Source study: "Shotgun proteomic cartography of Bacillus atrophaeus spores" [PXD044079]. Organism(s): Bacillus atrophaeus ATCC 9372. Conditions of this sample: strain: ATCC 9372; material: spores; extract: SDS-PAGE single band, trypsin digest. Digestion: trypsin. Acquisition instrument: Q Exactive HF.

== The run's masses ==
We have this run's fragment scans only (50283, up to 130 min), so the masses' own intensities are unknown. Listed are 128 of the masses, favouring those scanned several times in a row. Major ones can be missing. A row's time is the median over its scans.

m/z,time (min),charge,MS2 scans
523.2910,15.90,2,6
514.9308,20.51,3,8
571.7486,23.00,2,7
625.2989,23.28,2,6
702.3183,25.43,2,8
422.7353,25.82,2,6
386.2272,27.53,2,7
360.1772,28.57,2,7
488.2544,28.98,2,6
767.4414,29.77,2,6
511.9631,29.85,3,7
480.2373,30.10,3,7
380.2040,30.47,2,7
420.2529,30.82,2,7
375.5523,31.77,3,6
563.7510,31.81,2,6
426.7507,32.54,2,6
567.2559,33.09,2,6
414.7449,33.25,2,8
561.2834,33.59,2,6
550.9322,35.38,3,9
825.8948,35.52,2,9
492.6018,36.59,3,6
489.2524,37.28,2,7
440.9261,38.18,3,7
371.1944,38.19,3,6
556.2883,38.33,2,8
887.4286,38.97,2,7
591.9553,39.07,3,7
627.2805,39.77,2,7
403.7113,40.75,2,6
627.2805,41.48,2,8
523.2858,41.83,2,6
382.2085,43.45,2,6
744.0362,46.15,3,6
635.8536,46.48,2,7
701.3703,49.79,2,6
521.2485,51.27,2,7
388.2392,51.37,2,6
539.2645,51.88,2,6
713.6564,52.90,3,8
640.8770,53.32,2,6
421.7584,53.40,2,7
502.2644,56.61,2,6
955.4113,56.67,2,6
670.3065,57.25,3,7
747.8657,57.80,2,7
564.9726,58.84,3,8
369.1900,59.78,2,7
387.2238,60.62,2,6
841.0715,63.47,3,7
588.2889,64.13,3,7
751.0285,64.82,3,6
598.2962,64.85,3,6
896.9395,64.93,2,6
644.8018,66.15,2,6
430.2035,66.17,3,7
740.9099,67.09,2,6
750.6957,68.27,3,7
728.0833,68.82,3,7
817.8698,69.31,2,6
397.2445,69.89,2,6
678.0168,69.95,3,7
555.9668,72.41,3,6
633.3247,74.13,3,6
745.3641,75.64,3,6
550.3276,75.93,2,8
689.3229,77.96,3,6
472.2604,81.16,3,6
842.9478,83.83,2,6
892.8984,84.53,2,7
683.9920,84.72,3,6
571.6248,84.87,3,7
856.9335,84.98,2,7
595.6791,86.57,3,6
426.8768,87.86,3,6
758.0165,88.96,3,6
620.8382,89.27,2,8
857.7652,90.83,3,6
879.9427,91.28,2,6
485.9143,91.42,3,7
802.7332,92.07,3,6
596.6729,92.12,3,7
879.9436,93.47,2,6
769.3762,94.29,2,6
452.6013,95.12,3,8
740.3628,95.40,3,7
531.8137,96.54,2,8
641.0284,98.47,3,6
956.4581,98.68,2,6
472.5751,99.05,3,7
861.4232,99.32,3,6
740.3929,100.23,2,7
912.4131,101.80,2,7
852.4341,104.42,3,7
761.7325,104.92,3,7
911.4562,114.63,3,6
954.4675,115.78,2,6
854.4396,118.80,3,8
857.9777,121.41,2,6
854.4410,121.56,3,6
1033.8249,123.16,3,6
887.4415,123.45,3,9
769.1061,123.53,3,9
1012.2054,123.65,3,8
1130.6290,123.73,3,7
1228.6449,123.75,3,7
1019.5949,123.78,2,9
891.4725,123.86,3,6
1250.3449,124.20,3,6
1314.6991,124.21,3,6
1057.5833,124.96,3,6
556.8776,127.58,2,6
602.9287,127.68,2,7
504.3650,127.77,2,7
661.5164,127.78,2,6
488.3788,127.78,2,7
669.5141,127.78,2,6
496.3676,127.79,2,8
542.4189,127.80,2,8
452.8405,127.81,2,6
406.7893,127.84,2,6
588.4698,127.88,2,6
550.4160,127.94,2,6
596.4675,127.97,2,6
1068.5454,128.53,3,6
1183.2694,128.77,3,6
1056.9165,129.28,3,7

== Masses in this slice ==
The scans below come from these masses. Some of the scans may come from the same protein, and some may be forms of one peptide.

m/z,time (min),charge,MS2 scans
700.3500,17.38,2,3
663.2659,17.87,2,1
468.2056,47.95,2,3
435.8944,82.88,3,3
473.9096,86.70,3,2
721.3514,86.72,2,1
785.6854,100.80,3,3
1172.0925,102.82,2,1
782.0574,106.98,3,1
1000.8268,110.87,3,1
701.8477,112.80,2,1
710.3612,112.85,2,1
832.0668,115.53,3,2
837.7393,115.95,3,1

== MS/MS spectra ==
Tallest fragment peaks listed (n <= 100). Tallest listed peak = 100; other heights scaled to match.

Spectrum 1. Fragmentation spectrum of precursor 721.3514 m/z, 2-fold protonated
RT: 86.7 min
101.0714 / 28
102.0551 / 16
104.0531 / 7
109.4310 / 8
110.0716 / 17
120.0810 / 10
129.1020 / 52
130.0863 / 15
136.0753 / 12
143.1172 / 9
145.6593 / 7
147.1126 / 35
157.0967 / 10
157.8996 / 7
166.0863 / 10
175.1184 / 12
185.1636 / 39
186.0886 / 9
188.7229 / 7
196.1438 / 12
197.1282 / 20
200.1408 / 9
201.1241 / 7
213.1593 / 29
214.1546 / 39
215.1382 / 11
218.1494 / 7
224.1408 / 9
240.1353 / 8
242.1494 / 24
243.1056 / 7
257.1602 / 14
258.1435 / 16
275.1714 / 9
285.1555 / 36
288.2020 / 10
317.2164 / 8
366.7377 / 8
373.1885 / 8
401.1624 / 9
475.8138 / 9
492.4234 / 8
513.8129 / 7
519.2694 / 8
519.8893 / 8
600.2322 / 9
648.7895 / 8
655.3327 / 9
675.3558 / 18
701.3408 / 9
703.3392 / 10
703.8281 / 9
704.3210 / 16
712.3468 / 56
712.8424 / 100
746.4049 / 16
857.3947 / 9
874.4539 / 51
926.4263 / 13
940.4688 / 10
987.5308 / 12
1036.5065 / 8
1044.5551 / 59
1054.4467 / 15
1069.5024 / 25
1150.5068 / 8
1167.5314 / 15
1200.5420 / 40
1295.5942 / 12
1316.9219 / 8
Ranked matches: {"QLMEDAVSSALQK with a sodium ion in place of a proton (+21.982 Da); the site is not settled": "90%"}
Source protein: Stage V sporulation protein AD (BATR1942_09985, A0ABM5LYG5)
What each peak is: 101.0714 = a1, 102.0551 = Imm-E, 104.0531 = Imm-M, 129.1020 = y1-H2O, 130.0863 = y1-NH3, 147.1126 = y1, 214.1546 = a2, 224.1408 = b2-H2O, 242.1494 = b2, 257.1602 = y2-H2O, 258.1435 = y2-NH3, 275.1714 = y2, 373.1885 = b3, 712.3468 = prec-H2O^2+, 712.8424 = prec-NH3^2+, 940.4688 = y9, 1054.4467 = b10, 1069.5024 = y10, 1150.5068 = b11-NH3, 1167.5314 = b11, 1200.5420 = y11, 1295.5942 = b12

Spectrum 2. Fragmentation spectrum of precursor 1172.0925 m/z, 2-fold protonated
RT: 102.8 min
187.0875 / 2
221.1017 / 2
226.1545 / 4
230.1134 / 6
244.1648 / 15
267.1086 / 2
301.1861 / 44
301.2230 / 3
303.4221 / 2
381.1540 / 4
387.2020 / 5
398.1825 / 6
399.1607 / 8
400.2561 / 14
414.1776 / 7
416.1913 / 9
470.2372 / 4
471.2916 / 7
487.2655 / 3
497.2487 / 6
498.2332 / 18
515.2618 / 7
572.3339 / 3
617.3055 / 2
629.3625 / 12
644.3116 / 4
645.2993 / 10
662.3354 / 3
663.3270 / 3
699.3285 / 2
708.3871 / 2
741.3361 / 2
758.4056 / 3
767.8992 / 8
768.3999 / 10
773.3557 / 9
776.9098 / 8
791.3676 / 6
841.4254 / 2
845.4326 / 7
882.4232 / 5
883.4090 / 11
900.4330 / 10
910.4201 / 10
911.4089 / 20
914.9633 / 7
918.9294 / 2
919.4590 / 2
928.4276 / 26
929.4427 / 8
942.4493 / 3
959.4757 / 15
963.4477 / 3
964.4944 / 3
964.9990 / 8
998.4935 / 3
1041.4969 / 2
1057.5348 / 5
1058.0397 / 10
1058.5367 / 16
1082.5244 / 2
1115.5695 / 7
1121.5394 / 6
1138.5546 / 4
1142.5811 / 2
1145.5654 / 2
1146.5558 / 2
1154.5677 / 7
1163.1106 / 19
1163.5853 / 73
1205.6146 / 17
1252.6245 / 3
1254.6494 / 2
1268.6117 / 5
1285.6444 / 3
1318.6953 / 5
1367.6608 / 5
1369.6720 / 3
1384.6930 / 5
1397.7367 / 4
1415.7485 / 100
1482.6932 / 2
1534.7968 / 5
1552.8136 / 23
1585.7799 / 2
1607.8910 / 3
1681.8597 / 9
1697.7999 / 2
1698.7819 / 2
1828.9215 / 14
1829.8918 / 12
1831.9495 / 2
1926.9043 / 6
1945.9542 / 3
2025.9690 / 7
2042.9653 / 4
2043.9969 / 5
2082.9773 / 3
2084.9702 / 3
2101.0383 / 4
Ranked matches: {"QTWVFEHPIFVNSEGTAVGPK": "99%"}
Source protein: Stage V sporulation protein AD (BATR1942_09985, A0ABM5LYG5)
What each peak is: 226.1545 = y2-H2O, 230.1134 = b2, 244.1648 = y2, 267.1086 = EH internal, 301.1861 = y3, 387.2020 = TWV internal, 398.1825 = b3-H2O, 399.1607 = b3-NH3, 400.2561 = y4, 414.1776 = FEH internal, 416.1913 = b3, 471.2916 = y5, 487.2655 = a4, 497.2487 = b4-H2O, 498.2332 = b4-NH3, 515.2618 = b4, 572.3339 = y6, 629.3625 = y7, 644.3116 = b5-H2O, 645.2993 = b5-NH3, 662.3354 = b5, 708.3871 = y14^2+, 758.4056 = y8, 767.8992 = y15-H2O^2+, 768.3999 = y15-NH3^2+, 773.3557 = b6-H2O, 776.9098 = y15^2+, 791.3676 = b6, 841.4254 = y16^2+, 845.4326 = y9, 900.4330 = a7, 910.4201 = b7-H2O, 911.4089 = b7-NH3, 914.9633 = y17^2+, 928.4276 = b7, 942.4493 = y10-NH3, 959.4757 = y10, 963.4477 = b17-H2O^2+, 964.4944 = y18^2+, 964.9990 = y18^2+ M+1, 1041.4969 = b19-H2O^2+, 1057.5348 = y19^2+, 1058.0397 = y19^2+ M+1, 1058.5367 = y11, 1121.5394 = b9-NH3, 1138.5546 = b9, 1163.5853 = prec-NH3^2+, 1205.6146 = y12, 1268.6117 = b10-NH3, 1285.6444 = b10, 1318.6953 = y13, 1367.6608 = b11-NH3, 1384.6930 = b11, 1397.7367 = y14-H2O, 1415.7485 = y14, 1534.7968 = y15-H2O, 1552.8136 = y15, 1585.7799 = b13, 1681.8597 = y16, 1697.7999 = b14-NH3, 1828.9215 = y17, 1926.9043 = b17-NH3, 2025.9690 = b18-NH3, 2042.9653 = b18, 2082.9773 = b19-NH3

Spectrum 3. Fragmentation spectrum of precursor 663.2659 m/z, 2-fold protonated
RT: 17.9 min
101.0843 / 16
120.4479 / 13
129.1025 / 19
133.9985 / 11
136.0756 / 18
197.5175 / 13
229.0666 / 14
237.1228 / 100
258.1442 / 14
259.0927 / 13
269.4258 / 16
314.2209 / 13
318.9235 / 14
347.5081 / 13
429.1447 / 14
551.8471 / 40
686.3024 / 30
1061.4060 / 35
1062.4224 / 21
Ranked matches: {"TYDEMHC[Carbamidomethyl]NQK": "60%", "none of these": "40%"}
Source protein: Stage V sporulation protein AD (BATR1942_09985, A0ABM5LYG5), if the peptide is right
What each peak is: 129.1025 = y1-H2O, 136.0756 = Imm-Y, 237.1228 = a2, 258.1442 = y2-NH3, 686.3024 = y5, 1061.4060 = y8

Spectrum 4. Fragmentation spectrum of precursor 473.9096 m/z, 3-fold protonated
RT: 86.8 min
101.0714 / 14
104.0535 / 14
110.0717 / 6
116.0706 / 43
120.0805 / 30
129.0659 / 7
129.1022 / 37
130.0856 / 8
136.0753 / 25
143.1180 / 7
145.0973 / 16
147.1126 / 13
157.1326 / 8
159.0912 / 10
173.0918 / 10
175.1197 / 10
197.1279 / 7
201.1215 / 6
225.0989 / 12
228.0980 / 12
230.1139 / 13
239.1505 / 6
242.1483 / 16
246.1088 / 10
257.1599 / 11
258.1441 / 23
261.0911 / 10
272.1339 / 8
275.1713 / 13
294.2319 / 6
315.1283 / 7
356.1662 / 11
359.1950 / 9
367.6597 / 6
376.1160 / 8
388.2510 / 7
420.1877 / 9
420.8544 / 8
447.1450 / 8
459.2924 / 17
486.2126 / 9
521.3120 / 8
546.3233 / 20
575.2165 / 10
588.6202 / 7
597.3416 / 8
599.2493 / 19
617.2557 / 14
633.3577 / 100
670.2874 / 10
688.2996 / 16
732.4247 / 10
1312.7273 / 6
Against scan 1, this peptide measures about 21.98 Da lighter. Recurring here: scan 1's b2, y1 and y2.
Ranked matches: {"QLMEDAVSSALQK": "99%"}
Source protein: Stage V sporulation protein AD (BATR1942_09985, A0ABM5LYG5)
What each peak is: 101.0714 = a1, 104.0535 = Imm-M, 129.1022 = y1-H2O, 130.0856 = y1-NH3, 147.1126 = y1, 228.0980 = SSA-H2O internal, 242.1483 = b2, 246.1088 = SSA internal, 257.1599 = y2-H2O, 258.1441 = y2-NH3, 261.0911 = ME internal, 275.1713 = y2, 356.1662 = b3-NH3, 359.1950 = SSAL internal, 376.1160 = MED internal, 388.2510 = y3, 459.2924 = y4, 546.3233 = y5, 599.2493 = b5-H2O, 617.2557 = b5, 633.3577 = y6, 670.2874 = b6-H2O, 688.2996 = b6, 732.4247 = y7

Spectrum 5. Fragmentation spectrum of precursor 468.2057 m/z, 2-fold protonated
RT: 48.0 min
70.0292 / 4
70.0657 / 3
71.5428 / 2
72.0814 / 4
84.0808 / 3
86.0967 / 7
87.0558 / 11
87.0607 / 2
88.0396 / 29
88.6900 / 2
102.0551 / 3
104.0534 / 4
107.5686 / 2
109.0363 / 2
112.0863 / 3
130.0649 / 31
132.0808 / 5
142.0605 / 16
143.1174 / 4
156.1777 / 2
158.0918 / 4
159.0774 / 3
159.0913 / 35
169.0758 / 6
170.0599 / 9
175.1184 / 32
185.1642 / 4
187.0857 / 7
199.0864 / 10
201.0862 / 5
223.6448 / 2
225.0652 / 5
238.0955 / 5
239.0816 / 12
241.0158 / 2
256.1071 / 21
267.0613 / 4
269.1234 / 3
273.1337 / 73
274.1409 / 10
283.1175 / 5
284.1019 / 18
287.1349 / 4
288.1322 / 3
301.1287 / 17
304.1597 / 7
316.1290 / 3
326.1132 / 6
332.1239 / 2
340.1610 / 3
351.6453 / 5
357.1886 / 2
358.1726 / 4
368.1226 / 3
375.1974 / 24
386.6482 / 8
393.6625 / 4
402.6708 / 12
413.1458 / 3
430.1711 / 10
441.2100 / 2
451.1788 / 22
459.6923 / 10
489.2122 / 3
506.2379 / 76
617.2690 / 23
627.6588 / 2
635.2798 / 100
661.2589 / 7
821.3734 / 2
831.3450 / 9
Ranked matches: {"NWEMAER": "99%"}
Source protein: Stage V sporulation protein AD (BATR1942_09985, A0ABM5LYG5)
What each peak is: 87.0558 = a1, 102.0551 = Imm-E, 104.0534 = Imm-M, 112.0863 = Imm-R-NH3, 158.0918 = y1-NH3, 159.0913 = Imm-W, 175.1184 = y1, 201.0862 = AE internal, 273.1337 = a2, 283.1175 = b2-H2O, 284.1019 = b2-NH3, 287.1349 = y2-NH3, 288.1322 = WE-CO internal, 301.1287 = b2, 304.1597 = y2, 316.1290 = WE internal, 332.1239 = EMA internal, 357.1886 = y3-H2O, 358.1726 = y3-NH3, 375.1974 = y3, 402.6708 = y6-NH3^2+, 413.1458 = b3-NH3, 430.1711 = b3, 459.6923 = prec-NH3^2+, 489.2122 = y4-NH3, 506.2379 = y4, 617.2690 = y5-H2O, 635.2798 = y5

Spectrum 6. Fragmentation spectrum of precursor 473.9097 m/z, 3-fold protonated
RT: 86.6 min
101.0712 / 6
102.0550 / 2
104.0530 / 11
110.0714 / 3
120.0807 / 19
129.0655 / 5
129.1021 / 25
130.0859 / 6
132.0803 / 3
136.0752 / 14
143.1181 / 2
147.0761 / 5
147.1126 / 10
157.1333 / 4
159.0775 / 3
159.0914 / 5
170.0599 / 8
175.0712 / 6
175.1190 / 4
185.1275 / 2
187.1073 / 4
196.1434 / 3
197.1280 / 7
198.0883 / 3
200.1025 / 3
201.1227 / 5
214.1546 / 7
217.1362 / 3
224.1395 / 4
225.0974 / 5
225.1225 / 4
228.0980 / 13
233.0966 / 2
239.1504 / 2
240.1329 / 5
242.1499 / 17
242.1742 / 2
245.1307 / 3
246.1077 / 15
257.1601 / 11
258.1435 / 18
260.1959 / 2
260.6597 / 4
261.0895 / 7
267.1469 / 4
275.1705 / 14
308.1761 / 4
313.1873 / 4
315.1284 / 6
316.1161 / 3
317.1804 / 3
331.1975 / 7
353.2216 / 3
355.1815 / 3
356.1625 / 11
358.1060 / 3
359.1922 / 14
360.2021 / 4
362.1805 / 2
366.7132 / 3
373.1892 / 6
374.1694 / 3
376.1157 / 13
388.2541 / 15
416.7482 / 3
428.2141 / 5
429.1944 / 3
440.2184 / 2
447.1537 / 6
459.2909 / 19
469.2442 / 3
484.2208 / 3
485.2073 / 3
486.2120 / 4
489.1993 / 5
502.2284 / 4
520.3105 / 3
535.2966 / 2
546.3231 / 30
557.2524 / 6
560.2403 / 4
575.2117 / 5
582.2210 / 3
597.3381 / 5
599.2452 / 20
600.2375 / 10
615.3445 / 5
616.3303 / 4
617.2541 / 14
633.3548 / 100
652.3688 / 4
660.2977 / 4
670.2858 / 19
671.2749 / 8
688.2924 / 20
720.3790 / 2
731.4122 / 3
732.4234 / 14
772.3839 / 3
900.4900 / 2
Same precursor as scan 4 and at about the same time. The peaks in common include scan 4's b6, y1, y2, y3, y4, y5, y6 and y7.
Ranked matches: {"QLMEDAVSSALQK": "99%"}
Source protein: Stage V sporulation protein AD (BATR1942_09985, A0ABM5LYG5)
What each peak is: 101.0712 = a1, 102.0550 = Imm-E, 104.0530 = Imm-M, 129.1021 = y1-H2O, 130.0859 = y1-NH3, 147.0761 = SS-CO internal, 147.1126 = y1, 157.1333 = AL-CO internal, 159.0775 = SA internal, 175.0712 = SS internal, 185.1275 = AL internal, 187.1073 = VS internal, 214.1546 = a2, 217.1362 = LM-CO internal, 224.1395 = b2-H2O, 225.1225 = b2-NH3, 228.0980 = SSA-H2O internal, 233.0966 = ME-CO internal, 242.1499 = b2, 245.1307 = LM internal, 246.1077 = SSA internal, 257.1601 = y2-H2O, 258.1435 = y2-NH3, 261.0895 = ME internal, 275.1705 = y2, 308.1761 = y6-H2O^2+, 313.1873 = ALQ internal, 317.1804 = y6^2+, 355.1815 = b3-H2O, 356.1625 = b3-NH3, 358.1060 = MED-H2O internal, 359.1922 = SSAL internal, 366.7132 = y7^2+, 373.1892 = b3, 376.1157 = MED internal, 388.2541 = y3, 447.1537 = MEDA internal, 459.2909 = y4, 484.2208 = b4-H2O, 485.2073 = b4-NH3, 489.1993 = LMED internal, 502.2284 = b4, 546.3231 = y5, 599.2452 = b5-H2O, 600.2375 = b5-NH3, 615.3445 = y6-H2O, 616.3303 = y6-NH3, 617.2541 = b5, 633.3548 = y6, 660.2977 = a6, 670.2858 = b6-H2O, 671.2749 = b6-NH3, 688.2924 = b6, 732.4234 = y7

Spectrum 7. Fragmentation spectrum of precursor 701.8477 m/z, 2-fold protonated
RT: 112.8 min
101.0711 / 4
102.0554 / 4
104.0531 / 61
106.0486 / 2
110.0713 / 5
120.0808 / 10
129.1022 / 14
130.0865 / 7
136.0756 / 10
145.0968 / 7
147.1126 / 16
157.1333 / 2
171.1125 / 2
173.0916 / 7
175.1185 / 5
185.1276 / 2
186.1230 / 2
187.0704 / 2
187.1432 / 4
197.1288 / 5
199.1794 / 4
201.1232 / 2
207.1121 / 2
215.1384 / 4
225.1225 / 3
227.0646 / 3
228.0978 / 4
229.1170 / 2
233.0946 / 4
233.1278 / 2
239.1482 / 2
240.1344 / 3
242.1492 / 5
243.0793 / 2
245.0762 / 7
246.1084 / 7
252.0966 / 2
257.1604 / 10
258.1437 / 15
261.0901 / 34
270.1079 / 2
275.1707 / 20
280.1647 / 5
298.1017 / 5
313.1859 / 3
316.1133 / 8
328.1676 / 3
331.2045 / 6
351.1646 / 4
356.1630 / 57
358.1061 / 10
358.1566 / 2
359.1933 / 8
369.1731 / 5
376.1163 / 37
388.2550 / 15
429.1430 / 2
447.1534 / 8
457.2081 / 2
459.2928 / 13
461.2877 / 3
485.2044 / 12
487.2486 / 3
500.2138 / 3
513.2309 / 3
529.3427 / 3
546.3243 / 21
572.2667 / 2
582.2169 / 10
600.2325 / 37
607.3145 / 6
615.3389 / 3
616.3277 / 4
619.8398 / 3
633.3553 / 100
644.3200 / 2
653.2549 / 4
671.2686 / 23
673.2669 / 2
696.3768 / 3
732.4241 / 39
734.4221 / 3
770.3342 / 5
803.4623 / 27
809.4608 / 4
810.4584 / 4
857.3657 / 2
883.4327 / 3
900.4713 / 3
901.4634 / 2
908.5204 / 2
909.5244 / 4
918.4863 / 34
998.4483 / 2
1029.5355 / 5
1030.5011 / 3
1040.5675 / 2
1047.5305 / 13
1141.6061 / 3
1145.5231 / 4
Against scan 4, this peptide measures about 17.03 Da lighter. Shared peaks include that scan's y1, y2, y3, y4, y5, y6 and y7. Shifted by that mass: that scan's b2 to 225.1225, b5 to 600.2325, b6 to 671.2686.
Ranked matches: {"[Gln->pyro-Glu]-QLMEDAVSSALQK": "99%"}
Source protein: Stage V sporulation protein AD (BATR1942_09985, A0ABM5LYG5)
What each peak is: 101.0711 = Imm-Q, 102.0554 = Imm-E, 104.0531 = Imm-M, 129.1022 = y1-H2O, 130.0865 = y1-NH3, 147.1126 = y1, 157.1333 = AL-CO internal, 171.1125 = AV internal, 185.1276 = AL internal, 187.0704 = DA internal, 197.1288 = a2, 207.1121 = b2-H2O, 225.1225 = b2, 227.0646 = ED-H2O internal, 228.0978 = SSA-H2O internal, 233.0946 = ME-CO internal, 242.1492 = LQ internal, 243.0793 = ME-H2O internal, 245.0762 = ED internal, 246.1084 = SSA internal, 257.1604 = y2-H2O, 258.1437 = y2-NH3, 261.0901 = ME internal, 275.1707 = y2, 298.1017 = EDA-H2O internal, 313.1859 = ALQ internal, 316.1133 = EDA internal, 328.1676 = a3, 356.1630 = b3, 358.1061 = MED-H2O internal, 359.1933 = SSAL internal, 376.1163 = MED internal, 388.2550 = y3, 447.1534 = MEDA internal, 457.2081 = a4, 459.2928 = y4, 485.2044 = b4, 546.3243 = y5, 582.2169 = b5-H2O, 600.2325 = b5, 615.3389 = y6-H2O, 616.3277 = y6-NH3, 633.3553 = y6, 653.2549 = b6-H2O, 671.2686 = b6, 732.4241 = y7, 770.3342 = b7, 803.4623 = y8, 857.3657 = b8, 900.4713 = y9-H2O, 901.4634 = y9-NH3, 918.4863 = y9, 1030.5011 = y10-NH3, 1047.5305 = y10

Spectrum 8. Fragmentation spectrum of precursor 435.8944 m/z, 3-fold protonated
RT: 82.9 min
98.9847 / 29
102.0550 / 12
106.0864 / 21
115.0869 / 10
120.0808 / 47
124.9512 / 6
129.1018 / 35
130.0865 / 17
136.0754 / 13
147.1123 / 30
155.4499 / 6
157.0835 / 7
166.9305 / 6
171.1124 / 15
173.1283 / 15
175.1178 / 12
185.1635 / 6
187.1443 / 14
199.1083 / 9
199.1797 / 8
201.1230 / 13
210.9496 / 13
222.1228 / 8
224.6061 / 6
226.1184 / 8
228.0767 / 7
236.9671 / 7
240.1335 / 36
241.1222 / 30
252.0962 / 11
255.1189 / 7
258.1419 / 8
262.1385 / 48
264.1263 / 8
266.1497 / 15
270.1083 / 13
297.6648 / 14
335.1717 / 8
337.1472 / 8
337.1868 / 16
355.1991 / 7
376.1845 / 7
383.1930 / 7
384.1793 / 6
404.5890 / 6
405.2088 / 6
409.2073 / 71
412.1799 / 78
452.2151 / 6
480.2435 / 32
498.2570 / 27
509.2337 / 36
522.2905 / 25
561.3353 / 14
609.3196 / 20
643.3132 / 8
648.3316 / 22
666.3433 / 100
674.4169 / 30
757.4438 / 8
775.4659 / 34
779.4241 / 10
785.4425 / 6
Ranked matches: {"EKDGPLGSLFDK": "99%"}
Source protein: Stage V sporulation protein AD (BATR1942_09985, A0ABM5LYG5)
What each peak is: 102.0550 = a1, 120.0808 = Imm-F, 129.1018 = y1-H2O, 130.0865 = y1-NH3, 147.1123 = y1, 171.1124 = LG internal, 173.1283 = SL-CO internal, 201.1230 = SL internal, 240.1335 = b2-H2O, 255.1189 = b5-H2O^2+, 258.1419 = b2, 262.1385 = y2, 264.1263 = b5^2+, 270.1083 = DGP internal, 355.1991 = PLGS internal, 376.1845 = LFD internal, 383.1930 = DGPL internal, 384.1793 = b8-NH3^2+, 405.2088 = GSLF internal, 409.2073 = y3, 412.1799 = b4-H2O, 509.2337 = b5-H2O, 522.2905 = y4, 609.3196 = y5, 648.3316 = y6-H2O, 666.3433 = y6, 779.4241 = y7

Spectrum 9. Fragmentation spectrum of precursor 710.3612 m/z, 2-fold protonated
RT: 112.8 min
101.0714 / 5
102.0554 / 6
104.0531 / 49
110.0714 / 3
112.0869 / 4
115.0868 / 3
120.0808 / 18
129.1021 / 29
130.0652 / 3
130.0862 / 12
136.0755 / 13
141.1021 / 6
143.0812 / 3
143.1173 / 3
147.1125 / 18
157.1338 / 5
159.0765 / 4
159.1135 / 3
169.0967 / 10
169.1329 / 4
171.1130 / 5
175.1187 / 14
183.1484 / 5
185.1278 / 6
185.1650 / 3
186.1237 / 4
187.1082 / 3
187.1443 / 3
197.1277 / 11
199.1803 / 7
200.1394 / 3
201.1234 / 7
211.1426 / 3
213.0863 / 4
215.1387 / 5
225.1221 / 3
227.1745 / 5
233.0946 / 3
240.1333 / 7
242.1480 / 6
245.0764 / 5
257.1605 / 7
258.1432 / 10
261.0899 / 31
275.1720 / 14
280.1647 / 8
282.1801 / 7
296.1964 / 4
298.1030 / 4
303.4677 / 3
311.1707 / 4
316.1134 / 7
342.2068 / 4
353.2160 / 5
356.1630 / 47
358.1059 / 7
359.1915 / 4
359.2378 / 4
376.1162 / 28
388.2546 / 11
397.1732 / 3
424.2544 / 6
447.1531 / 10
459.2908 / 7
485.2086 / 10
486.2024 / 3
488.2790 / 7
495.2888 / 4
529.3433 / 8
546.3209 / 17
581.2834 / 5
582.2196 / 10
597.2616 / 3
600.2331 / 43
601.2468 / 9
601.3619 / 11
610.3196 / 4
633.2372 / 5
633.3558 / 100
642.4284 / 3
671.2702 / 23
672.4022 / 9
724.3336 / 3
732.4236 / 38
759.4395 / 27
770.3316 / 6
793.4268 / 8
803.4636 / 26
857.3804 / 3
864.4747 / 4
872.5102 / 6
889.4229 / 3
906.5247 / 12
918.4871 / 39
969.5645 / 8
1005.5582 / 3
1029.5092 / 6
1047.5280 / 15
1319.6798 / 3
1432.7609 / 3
Same neutral mass as scan 6, at another charge, but 26 min later. The peaks in common include scan 6's b2, y1, y2, y3, y4, y5, y6 and y7.
Ranked matches: {"QLMEDAVSSALQK": "99%"}
Source protein: Stage V sporulation protein AD (BATR1942_09985, A0ABM5LYG5)
What each peak is: 101.0714 = a1, 102.0554 = Imm-E, 104.0531 = Imm-M, 129.1021 = y1-H2O, 130.0862 = y1-NH3, 143.1173 = AV-CO internal, 147.1125 = y1, 157.1338 = AL-CO internal, 159.0765 = SA internal, 159.1135 = VS-CO internal, 169.0967 = VS-H2O internal, 171.1130 = AV internal, 185.1278 = AL internal, 187.1082 = VS internal, 225.1221 = b2-NH3, 233.0946 = ME-CO internal, 242.1480 = b2, 245.0764 = ED internal, 257.1605 = y2-H2O, 258.1432 = y2-NH3, 261.0899 = ME internal, 275.1720 = y2, 298.1030 = EDA-H2O internal, 316.1134 = EDA internal, 356.1630 = b3-NH3, 358.1059 = MED-H2O internal, 359.1915 = SSAL internal, 376.1162 = MED internal, 388.2546 = y3, 447.1531 = MEDA internal, 459.2908 = y4, 485.2086 = b4-NH3, 546.3209 = y5, 600.2331 = b5-NH3, 633.3558 = y6, 671.2702 = b6-NH3, 732.4236 = y7, 770.3316 = b7-NH3, 803.4636 = y8, 918.4871 = y9, 1029.5092 = y10-H2O, 1047.5280 = y10

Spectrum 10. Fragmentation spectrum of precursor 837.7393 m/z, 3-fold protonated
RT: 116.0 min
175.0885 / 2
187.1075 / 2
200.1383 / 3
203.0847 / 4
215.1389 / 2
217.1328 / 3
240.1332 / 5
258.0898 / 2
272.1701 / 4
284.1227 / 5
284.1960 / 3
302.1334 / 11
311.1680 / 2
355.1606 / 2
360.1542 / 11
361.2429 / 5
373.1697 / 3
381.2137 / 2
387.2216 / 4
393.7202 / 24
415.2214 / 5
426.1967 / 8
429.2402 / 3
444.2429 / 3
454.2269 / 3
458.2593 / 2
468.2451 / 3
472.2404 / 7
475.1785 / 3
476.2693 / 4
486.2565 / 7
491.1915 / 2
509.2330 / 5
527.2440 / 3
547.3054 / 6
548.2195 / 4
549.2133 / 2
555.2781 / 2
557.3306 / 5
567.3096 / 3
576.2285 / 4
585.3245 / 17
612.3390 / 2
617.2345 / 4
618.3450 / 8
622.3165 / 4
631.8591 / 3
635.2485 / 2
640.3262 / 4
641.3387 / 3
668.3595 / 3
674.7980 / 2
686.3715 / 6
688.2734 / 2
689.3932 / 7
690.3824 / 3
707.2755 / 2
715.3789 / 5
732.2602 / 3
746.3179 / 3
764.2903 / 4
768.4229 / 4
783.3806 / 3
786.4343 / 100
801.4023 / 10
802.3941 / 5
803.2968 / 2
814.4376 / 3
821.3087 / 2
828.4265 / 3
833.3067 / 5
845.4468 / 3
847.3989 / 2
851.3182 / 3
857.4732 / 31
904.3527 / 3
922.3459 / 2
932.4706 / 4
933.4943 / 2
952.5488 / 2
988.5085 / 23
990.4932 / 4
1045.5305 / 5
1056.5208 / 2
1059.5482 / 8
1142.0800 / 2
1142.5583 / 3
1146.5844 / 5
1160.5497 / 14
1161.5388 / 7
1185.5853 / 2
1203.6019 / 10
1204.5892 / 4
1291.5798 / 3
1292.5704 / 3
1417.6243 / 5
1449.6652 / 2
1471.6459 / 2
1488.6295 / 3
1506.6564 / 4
Ranked matches: {"VSDLGITDPFDM[Oxidation]GSAMAPAAADTIK with an M+1 precursor": "90%"}
Source protein: Stage V sporulation protein AD (BATR1942_09985, A0ABM5LYG5)
What each peak is: 175.0885 = AM-CO internal, 187.1075 = b2, 203.0847 = AM internal, 215.1389 = IT internal, 240.1332 = APA internal, 284.1227 = b3-H2O, 284.1960 = LGI internal, 302.1334 = b3, 360.1542 = DPF internal, 361.2429 = y3, 373.1697 = SDLG internal, 387.2216 = a4, 393.7202 = y8^2+, 415.2214 = b4, 426.1967 = PAAAD internal, 429.2402 = y9^2+, 444.2429 = a5, 454.2269 = b5-H2O, 458.2593 = y4-H2O, 472.2404 = b5, 475.1785 = DPFD internal, 476.2693 = y4, 527.2440 = PAAADT internal, 547.3054 = y5, 557.3306 = a6, 567.3096 = b6-H2O, 585.3245 = b6, 618.3450 = y6, 668.3595 = b7-H2O, 686.3715 = b7, 689.3932 = y7, 768.4229 = y8-H2O, 783.3806 = b8-H2O, 786.4343 = y8, 801.4023 = b8, 857.4732 = y9, 988.5085 = y10, 1045.5305 = b10, 1059.5482 = y11, 1146.5844 = y12, 1160.5497 = b11, 1185.5853 = y13-H2O, 1203.6019 = y13

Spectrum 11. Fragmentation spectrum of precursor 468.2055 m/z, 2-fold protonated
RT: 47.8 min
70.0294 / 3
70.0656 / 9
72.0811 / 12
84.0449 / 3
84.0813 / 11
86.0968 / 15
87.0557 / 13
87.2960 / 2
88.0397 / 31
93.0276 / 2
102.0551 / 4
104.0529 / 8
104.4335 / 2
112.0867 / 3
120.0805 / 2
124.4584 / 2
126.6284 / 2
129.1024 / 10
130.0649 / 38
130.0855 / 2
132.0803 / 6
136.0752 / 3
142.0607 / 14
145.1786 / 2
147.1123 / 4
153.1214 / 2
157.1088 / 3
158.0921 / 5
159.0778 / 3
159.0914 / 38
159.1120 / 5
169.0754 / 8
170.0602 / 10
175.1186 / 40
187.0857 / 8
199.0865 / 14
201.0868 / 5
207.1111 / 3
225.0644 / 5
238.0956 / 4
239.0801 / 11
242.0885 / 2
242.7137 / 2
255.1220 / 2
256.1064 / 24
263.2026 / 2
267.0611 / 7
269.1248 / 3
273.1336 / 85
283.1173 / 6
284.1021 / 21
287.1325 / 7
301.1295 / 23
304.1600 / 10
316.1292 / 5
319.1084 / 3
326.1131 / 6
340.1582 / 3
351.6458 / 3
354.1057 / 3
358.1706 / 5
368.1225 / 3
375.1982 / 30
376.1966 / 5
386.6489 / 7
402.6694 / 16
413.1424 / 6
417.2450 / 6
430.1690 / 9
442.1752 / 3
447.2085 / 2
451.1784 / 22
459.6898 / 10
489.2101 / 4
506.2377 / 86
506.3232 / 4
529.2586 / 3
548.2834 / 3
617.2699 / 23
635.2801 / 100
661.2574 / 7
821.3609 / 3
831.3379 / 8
The same precursor as scan 5 and at about the same time. Recurring here: that scan's b2, b3, y1, y2, y3, y4 and y5.
Ranked matches: {"NWEMAER": "99%"}
Source protein: Stage V sporulation protein AD (BATR1942_09985, A0ABM5LYG5)
What each peak is: 84.0449 = Imm-E-H2O, 87.0557 = a1, 102.0551 = Imm-E, 104.0529 = Imm-M, 112.0867 = Imm-R-NH3, 157.1088 = y1-H2O, 158.0921 = y1-NH3, 159.0914 = Imm-W, 175.1186 = y1, 201.0868 = AE internal, 273.1336 = a2, 283.1173 = b2-H2O, 284.1021 = b2-NH3, 287.1325 = y2-NH3, 301.1295 = b2, 304.1600 = y2, 316.1292 = WE internal, 358.1706 = y3-NH3, 375.1982 = y3, 402.6694 = y6-NH3^2+, 413.1424 = b3-NH3, 430.1690 = b3, 459.6898 = prec-NH3^2+, 489.2101 = y4-NH3, 506.2377 = y4, 617.2699 = y5-H2O, 635.2801 = y5, 821.3609 = y6

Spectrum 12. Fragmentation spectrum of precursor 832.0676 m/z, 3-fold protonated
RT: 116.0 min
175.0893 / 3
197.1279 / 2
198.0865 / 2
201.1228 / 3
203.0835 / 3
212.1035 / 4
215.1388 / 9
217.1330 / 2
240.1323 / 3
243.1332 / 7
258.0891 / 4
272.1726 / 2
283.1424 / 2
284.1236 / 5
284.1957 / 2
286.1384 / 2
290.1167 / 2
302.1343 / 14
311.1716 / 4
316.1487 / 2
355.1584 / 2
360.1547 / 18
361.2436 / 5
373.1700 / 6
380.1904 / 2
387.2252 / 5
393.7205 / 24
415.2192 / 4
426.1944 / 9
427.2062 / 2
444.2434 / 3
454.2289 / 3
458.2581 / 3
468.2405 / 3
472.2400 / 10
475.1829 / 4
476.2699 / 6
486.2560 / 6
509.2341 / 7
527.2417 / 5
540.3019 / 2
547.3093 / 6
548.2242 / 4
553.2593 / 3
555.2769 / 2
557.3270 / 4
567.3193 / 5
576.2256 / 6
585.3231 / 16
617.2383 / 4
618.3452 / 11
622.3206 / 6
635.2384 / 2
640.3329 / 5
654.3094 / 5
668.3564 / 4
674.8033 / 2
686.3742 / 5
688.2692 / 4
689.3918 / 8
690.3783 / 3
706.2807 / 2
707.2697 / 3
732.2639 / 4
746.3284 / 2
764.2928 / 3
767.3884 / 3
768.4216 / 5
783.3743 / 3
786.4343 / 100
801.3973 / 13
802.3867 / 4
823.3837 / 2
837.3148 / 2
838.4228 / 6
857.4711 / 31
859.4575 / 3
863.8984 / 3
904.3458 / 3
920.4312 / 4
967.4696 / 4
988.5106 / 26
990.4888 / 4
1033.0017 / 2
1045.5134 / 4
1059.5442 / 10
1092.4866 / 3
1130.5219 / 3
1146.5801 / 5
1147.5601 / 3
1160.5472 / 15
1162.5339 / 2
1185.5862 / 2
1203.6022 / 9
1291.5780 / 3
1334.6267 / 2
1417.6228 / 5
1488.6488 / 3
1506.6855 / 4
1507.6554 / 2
Ranked matches: {"VSDLGITDPFDMGSAMAPAAADTIK": "99%"}
Source protein: Stage V sporulation protein AD (BATR1942_09985, A0ABM5LYG5)
What each peak is: 175.0893 = AM-CO internal, 197.1279 = IT-H2O internal, 203.0835 = AM internal, 215.1388 = IT internal, 240.1323 = APA internal, 284.1236 = b3-H2O, 284.1957 = LGI internal, 286.1384 = DLG internal, 290.1167 = SAM internal, 302.1343 = b3, 311.1716 = APAA internal, 316.1487 = SDL internal, 360.1547 = DPF internal, 361.2436 = y3, 373.1700 = SDLG internal, 387.2252 = a4, 393.7205 = y8^2+, 415.2192 = b4, 426.1944 = PAAAD internal, 444.2434 = a5, 454.2289 = b5-H2O, 458.2581 = y4-H2O, 472.2400 = b5, 475.1829 = DPFD internal, 476.2699 = y4, 527.2417 = PAAADT internal, 547.3093 = y5, 557.3270 = a6, 585.3231 = b6, 618.3452 = y6, 668.3564 = b7-H2O, 686.3742 = b7, 768.4216 = y8-H2O, 786.4343 = y8, 801.3973 = b8, 857.4711 = y9, 988.5106 = y10, 1045.5134 = b10, 1059.5442 = y11, 1146.5801 = y12, 1160.5472 = b11, 1185.5862 = y13-H2O, 1203.6022 = y13, 1291.5780 = b12, 1417.6228 = b14-H2O, 1506.6855 = b15

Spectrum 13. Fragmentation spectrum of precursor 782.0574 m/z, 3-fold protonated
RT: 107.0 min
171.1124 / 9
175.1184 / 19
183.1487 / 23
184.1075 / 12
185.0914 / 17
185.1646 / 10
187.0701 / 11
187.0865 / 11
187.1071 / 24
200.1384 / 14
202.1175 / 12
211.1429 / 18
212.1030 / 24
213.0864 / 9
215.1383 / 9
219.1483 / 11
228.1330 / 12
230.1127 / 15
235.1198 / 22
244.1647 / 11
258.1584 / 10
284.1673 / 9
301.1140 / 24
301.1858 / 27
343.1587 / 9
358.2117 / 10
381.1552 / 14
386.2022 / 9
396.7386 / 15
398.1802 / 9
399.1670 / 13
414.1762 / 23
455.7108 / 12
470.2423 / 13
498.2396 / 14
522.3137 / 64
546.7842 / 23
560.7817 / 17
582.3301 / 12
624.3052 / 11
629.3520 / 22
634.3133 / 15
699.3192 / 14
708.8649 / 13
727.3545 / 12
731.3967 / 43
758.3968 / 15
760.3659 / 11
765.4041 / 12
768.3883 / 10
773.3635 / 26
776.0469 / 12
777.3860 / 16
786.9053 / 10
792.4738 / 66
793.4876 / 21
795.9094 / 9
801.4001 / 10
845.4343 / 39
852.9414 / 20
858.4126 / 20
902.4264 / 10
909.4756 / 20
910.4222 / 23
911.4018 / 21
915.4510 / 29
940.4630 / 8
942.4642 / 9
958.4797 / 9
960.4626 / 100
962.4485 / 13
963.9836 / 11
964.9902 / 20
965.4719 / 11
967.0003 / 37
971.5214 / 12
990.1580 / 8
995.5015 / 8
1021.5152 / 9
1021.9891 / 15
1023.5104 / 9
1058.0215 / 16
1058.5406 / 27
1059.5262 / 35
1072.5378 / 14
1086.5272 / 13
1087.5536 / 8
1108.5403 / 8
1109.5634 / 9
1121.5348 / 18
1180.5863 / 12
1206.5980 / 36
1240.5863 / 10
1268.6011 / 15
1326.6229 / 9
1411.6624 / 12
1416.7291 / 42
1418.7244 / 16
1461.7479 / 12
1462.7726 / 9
Compared with scan 2, the neutral mass is about 0.98 Da heavier. Recurring here: that scan's b2, y2, y3, y7, y8 and y9. Moved by the same mass, divided by the ion's charge: that scan's y10 to 960.4626, y11 to 1059.5262, y12 to 1206.5980, y14 to 1416.7291, y14^2+ to 708.8649.
Ranked matches: {"QTWVFEHPIFVN[Deamidated]SEGTAVGPK": "99%"}
Source protein: Stage V sporulation protein AD (BATR1942_09985, A0ABM5LYG5)
What each peak is: 171.1124 = AV internal, 183.1487 = PI-CO internal, 187.0701 = EG internal, 202.1175 = a2, 211.1429 = PI internal, 212.1030 = b2-H2O, 213.0864 = b2-NH3, 228.1330 = AVG internal, 230.1127 = b2, 235.1198 = HP internal, 244.1647 = y2, 301.1858 = y3, 358.2117 = PIF internal, 398.1802 = b3-H2O, 399.1670 = b3-NH3, 414.1762 = FEH internal, 455.7108 = b7-H2O^2+, 498.2396 = b4-NH3, 560.7817 = b9-H2O^2+, 629.3520 = y7, 634.3133 = b10-H2O^2+, 708.8649 = y14^2+, 758.3968 = y8, 768.3883 = y15-H2O^2+, 773.3635 = b6-H2O, 776.0469 = prec-H2O^3+, 777.3860 = y15^2+, 845.4343 = y9, 858.4126 = b14^2+, 910.4222 = b7-H2O, 911.4018 = b7-NH3, 915.4510 = y17^2+, 942.4642 = y10-H2O, 960.4626 = y10, 964.9902 = y18^2+, 1058.0215 = y19^2+, 1059.5262 = y11, 1108.5403 = y20^2+, 1121.5348 = b9-NH3, 1206.5980 = y12, 1268.6011 = b10-NH3, 1416.7291 = y14

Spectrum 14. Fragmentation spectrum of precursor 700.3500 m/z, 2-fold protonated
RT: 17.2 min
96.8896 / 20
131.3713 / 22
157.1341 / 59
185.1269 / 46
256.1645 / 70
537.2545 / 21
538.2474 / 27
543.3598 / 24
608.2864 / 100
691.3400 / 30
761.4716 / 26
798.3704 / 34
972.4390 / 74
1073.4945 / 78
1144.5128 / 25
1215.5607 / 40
Ranked matches: {"AIAATSSHNATAER": "90%"}
Source protein: Stage V sporulation protein AD (BATR1942_09985, A0ABM5LYG5)
What each peak is: 157.1341 = a2, 185.1269 = b2, 256.1645 = b3, 537.2545 = y10^2+, 608.2864 = y12^2+, 691.3400 = prec-H2O^2+, 798.3704 = y7, 972.4390 = y9, 1073.4945 = y10, 1144.5128 = y11, 1215.5607 = y12

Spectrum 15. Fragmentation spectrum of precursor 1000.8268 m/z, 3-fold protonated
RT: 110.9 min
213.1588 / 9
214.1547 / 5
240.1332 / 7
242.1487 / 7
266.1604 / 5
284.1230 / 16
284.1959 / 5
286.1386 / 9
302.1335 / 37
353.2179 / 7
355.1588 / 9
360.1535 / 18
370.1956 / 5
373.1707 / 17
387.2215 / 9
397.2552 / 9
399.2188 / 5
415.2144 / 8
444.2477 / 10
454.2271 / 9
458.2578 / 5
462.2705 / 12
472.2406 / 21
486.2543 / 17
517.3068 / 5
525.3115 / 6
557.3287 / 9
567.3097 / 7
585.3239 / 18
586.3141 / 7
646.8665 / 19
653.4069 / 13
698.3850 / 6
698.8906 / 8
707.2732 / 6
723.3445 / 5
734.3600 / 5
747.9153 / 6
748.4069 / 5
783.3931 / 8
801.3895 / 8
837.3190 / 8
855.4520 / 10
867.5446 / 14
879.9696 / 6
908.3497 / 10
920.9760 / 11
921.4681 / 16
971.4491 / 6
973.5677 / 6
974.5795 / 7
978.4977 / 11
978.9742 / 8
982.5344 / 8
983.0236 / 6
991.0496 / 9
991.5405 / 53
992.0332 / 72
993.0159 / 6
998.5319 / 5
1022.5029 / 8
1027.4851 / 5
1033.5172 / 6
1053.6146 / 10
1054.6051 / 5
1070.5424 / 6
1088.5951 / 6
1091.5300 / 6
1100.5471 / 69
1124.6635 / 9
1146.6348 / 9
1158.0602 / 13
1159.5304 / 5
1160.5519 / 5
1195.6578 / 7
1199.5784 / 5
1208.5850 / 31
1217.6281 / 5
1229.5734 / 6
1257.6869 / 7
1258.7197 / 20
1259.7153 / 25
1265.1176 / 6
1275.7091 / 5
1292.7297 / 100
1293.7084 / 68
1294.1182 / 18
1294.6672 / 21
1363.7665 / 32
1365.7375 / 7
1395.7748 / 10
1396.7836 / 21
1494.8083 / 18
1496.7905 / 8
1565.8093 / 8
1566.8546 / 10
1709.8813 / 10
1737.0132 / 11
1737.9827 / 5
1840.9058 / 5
Against scan 12, the neutral mass is about 506.28 Da heavier. Shared peaks include scan 12's b3, b4, b5, b6, b8 and b11. Shifted by that mass, divided by the ion's charge: that scan's y8 to 1292.7297 (y12 here), y8^2+ to 646.8665 (y12^2+ here), y9 to 1363.7665 (y13 here), y10 to 1494.8083 (y14 here), y13 to 1709.8813 (y17 here).
Ranked matches: {"VSDLGITDPFDMGSAMAPAAADTIKQHLK": "90%"}
Source protein: Stage V sporulation protein AD (BATR1942_09985, A0ABM5LYG5)
What each peak is: 240.1332 = APA internal, 284.1230 = b3-H2O, 284.1959 = LGI internal, 286.1386 = DLG internal, 302.1335 = b3, 360.1535 = DPF internal, 373.1707 = SDLG internal, 387.2215 = a4, 397.2552 = y3, 415.2144 = b4, 444.2477 = a5, 454.2271 = b5-H2O, 458.2578 = DTIK internal, 472.2406 = b5, 525.3115 = y4, 557.3287 = a6, 567.3097 = b6-H2O, 585.3239 = b6, 646.8665 = y12^2+, 653.4069 = y5, 747.9153 = y14^2+, 783.3931 = b8-H2O, 801.3895 = b8, 855.4520 = y17^2+, 867.5446 = y7, 920.9760 = y18^2+, 978.4977 = y19^2+, 1053.6146 = y9, 1091.5300 = y21-H2O^2+, 1100.5471 = y21^2+, 1124.6635 = y10, 1158.0602 = y22^2+, 1160.5519 = b11, 1195.6578 = y11, 1199.5784 = y23-H2O^2+, 1208.5850 = y23^2+, 1229.5734 = b25-H2O^2+, 1265.1176 = y24^2+, 1275.7091 = y12-NH3, 1292.7297 = y12, 1294.1182 = b26-NH3^2+, 1363.7665 = y13, 1494.8083 = y14, 1709.8813 = y17, 1840.9058 = y18

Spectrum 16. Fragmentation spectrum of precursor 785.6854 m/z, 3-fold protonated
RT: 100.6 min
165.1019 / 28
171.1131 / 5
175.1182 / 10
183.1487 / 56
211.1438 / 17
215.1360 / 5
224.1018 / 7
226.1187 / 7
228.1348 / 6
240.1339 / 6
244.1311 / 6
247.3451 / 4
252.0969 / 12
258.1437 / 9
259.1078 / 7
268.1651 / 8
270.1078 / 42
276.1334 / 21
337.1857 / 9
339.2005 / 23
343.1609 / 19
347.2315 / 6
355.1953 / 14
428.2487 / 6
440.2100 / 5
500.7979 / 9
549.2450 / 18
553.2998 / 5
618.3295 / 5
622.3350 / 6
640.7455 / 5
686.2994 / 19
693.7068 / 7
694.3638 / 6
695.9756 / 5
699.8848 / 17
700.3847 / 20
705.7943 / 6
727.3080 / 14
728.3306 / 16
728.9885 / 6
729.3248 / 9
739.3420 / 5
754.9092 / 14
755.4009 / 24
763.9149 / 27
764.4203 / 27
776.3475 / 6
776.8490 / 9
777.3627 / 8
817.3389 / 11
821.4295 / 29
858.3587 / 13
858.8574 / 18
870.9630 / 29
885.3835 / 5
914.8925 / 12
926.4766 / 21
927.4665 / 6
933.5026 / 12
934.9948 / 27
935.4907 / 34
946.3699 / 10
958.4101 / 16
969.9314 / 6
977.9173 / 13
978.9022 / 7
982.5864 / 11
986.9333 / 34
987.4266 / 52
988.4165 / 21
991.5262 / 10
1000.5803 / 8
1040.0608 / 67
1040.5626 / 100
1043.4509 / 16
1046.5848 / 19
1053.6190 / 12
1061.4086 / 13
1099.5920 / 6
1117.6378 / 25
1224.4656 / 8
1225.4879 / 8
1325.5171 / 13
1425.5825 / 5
Ranked matches: {"DGPLGSLFDKTYDEMHC[Carbamidomethyl]NQK": "99%"}
Source protein: Stage V sporulation protein AD (BATR1942_09985, A0ABM5LYG5)
What each peak is: 252.0969 = b3-H2O, 258.1437 = y2-NH3, 270.1078 = b3, 440.2100 = b5, 549.2450 = y4, 686.2994 = y5, 695.9756 = y17^3+, 727.3080 = y11^2+, 728.3306 = y18^3+, 817.3389 = y6, 858.3587 = y13^2+, 858.8574 = y13^2+ M+1, 914.8925 = y14^2+, 946.3699 = y7, 958.4101 = y15^2+, 977.9173 = y16-H2O^2+, 986.9333 = y16^2+, 987.4266 = y16^2+ M+1, 1043.4509 = y17^2+, 1061.4086 = y8, 1224.4656 = y9, 1325.5171 = y10

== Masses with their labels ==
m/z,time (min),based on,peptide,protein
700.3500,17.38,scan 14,AIAATSSHNATAER,Stage V sporulation protein AD (A0ABM5LYG5)
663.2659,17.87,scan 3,TYDEMHC[Carbamidomethyl]NQK (uncertain),"Stage V sporulation protein AD (A0ABM5LYG5), if the peptide is right"
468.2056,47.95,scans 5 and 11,NWEMAER,Stage V sporulation protein AD (A0ABM5LYG5)
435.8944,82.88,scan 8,EKDGPLGSLFDK,Stage V sporulation protein AD (A0ABM5LYG5)
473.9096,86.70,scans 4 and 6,QLMEDAVSSALQK,Stage V sporulation protein AD (A0ABM5LYG5)
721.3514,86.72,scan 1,QLMEDAVSSALQK with a sodium ion in place of a proton (+21.982 Da) (unlocalised),Stage V sporulation protein AD (A0ABM5LYG5)
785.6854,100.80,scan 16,DGPLGSLFDKTYDEMHC[Carbamidomethyl]NQK,Stage V sporulation protein AD (A0ABM5LYG5)
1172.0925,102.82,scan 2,QTWVFEHPIFVNSEGTAVGPK,Stage V sporulation protein AD (A0ABM5LYG5)
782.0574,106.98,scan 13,QTWVFEHPIFVN[Deamidated]SEGTAVGPK,Stage V sporulation protein AD (A0ABM5LYG5)
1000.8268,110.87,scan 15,VSDLGITDPFDMGSAMAPAAADTIKQHLK,Stage V sporulation protein AD (A0ABM5LYG5)
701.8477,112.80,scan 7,[Gln->pyro-Glu]-QLMEDAVSSALQK,Stage V sporulation protein AD (A0ABM5LYG5)
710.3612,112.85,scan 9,QLMEDAVSSALQK,Stage V sporulation protein AD (A0ABM5LYG5)
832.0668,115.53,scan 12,VSDLGITDPFDMGSAMAPAAADTIK,Stage V sporulation protein AD (A0ABM5LYG5)
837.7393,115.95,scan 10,VSDLGITDPFDM[Oxidation]GSAMAPAAADTIK with an M+1 precursor,Stage V sporulation protein AD (A0ABM5LYG5)

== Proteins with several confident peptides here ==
- Scans 1, 2, 4, 5, 6, 7, 8, 9, 10, 11, 12, 13, 14, 15 and 16: 8 peptides of Stage V sporulation protein AD (BATR1942_09985, A0ABM5LYG5). These scans cover residues 7-69, 132-145 and 190-218 of its 338 residues. Scan 3 may belong here too.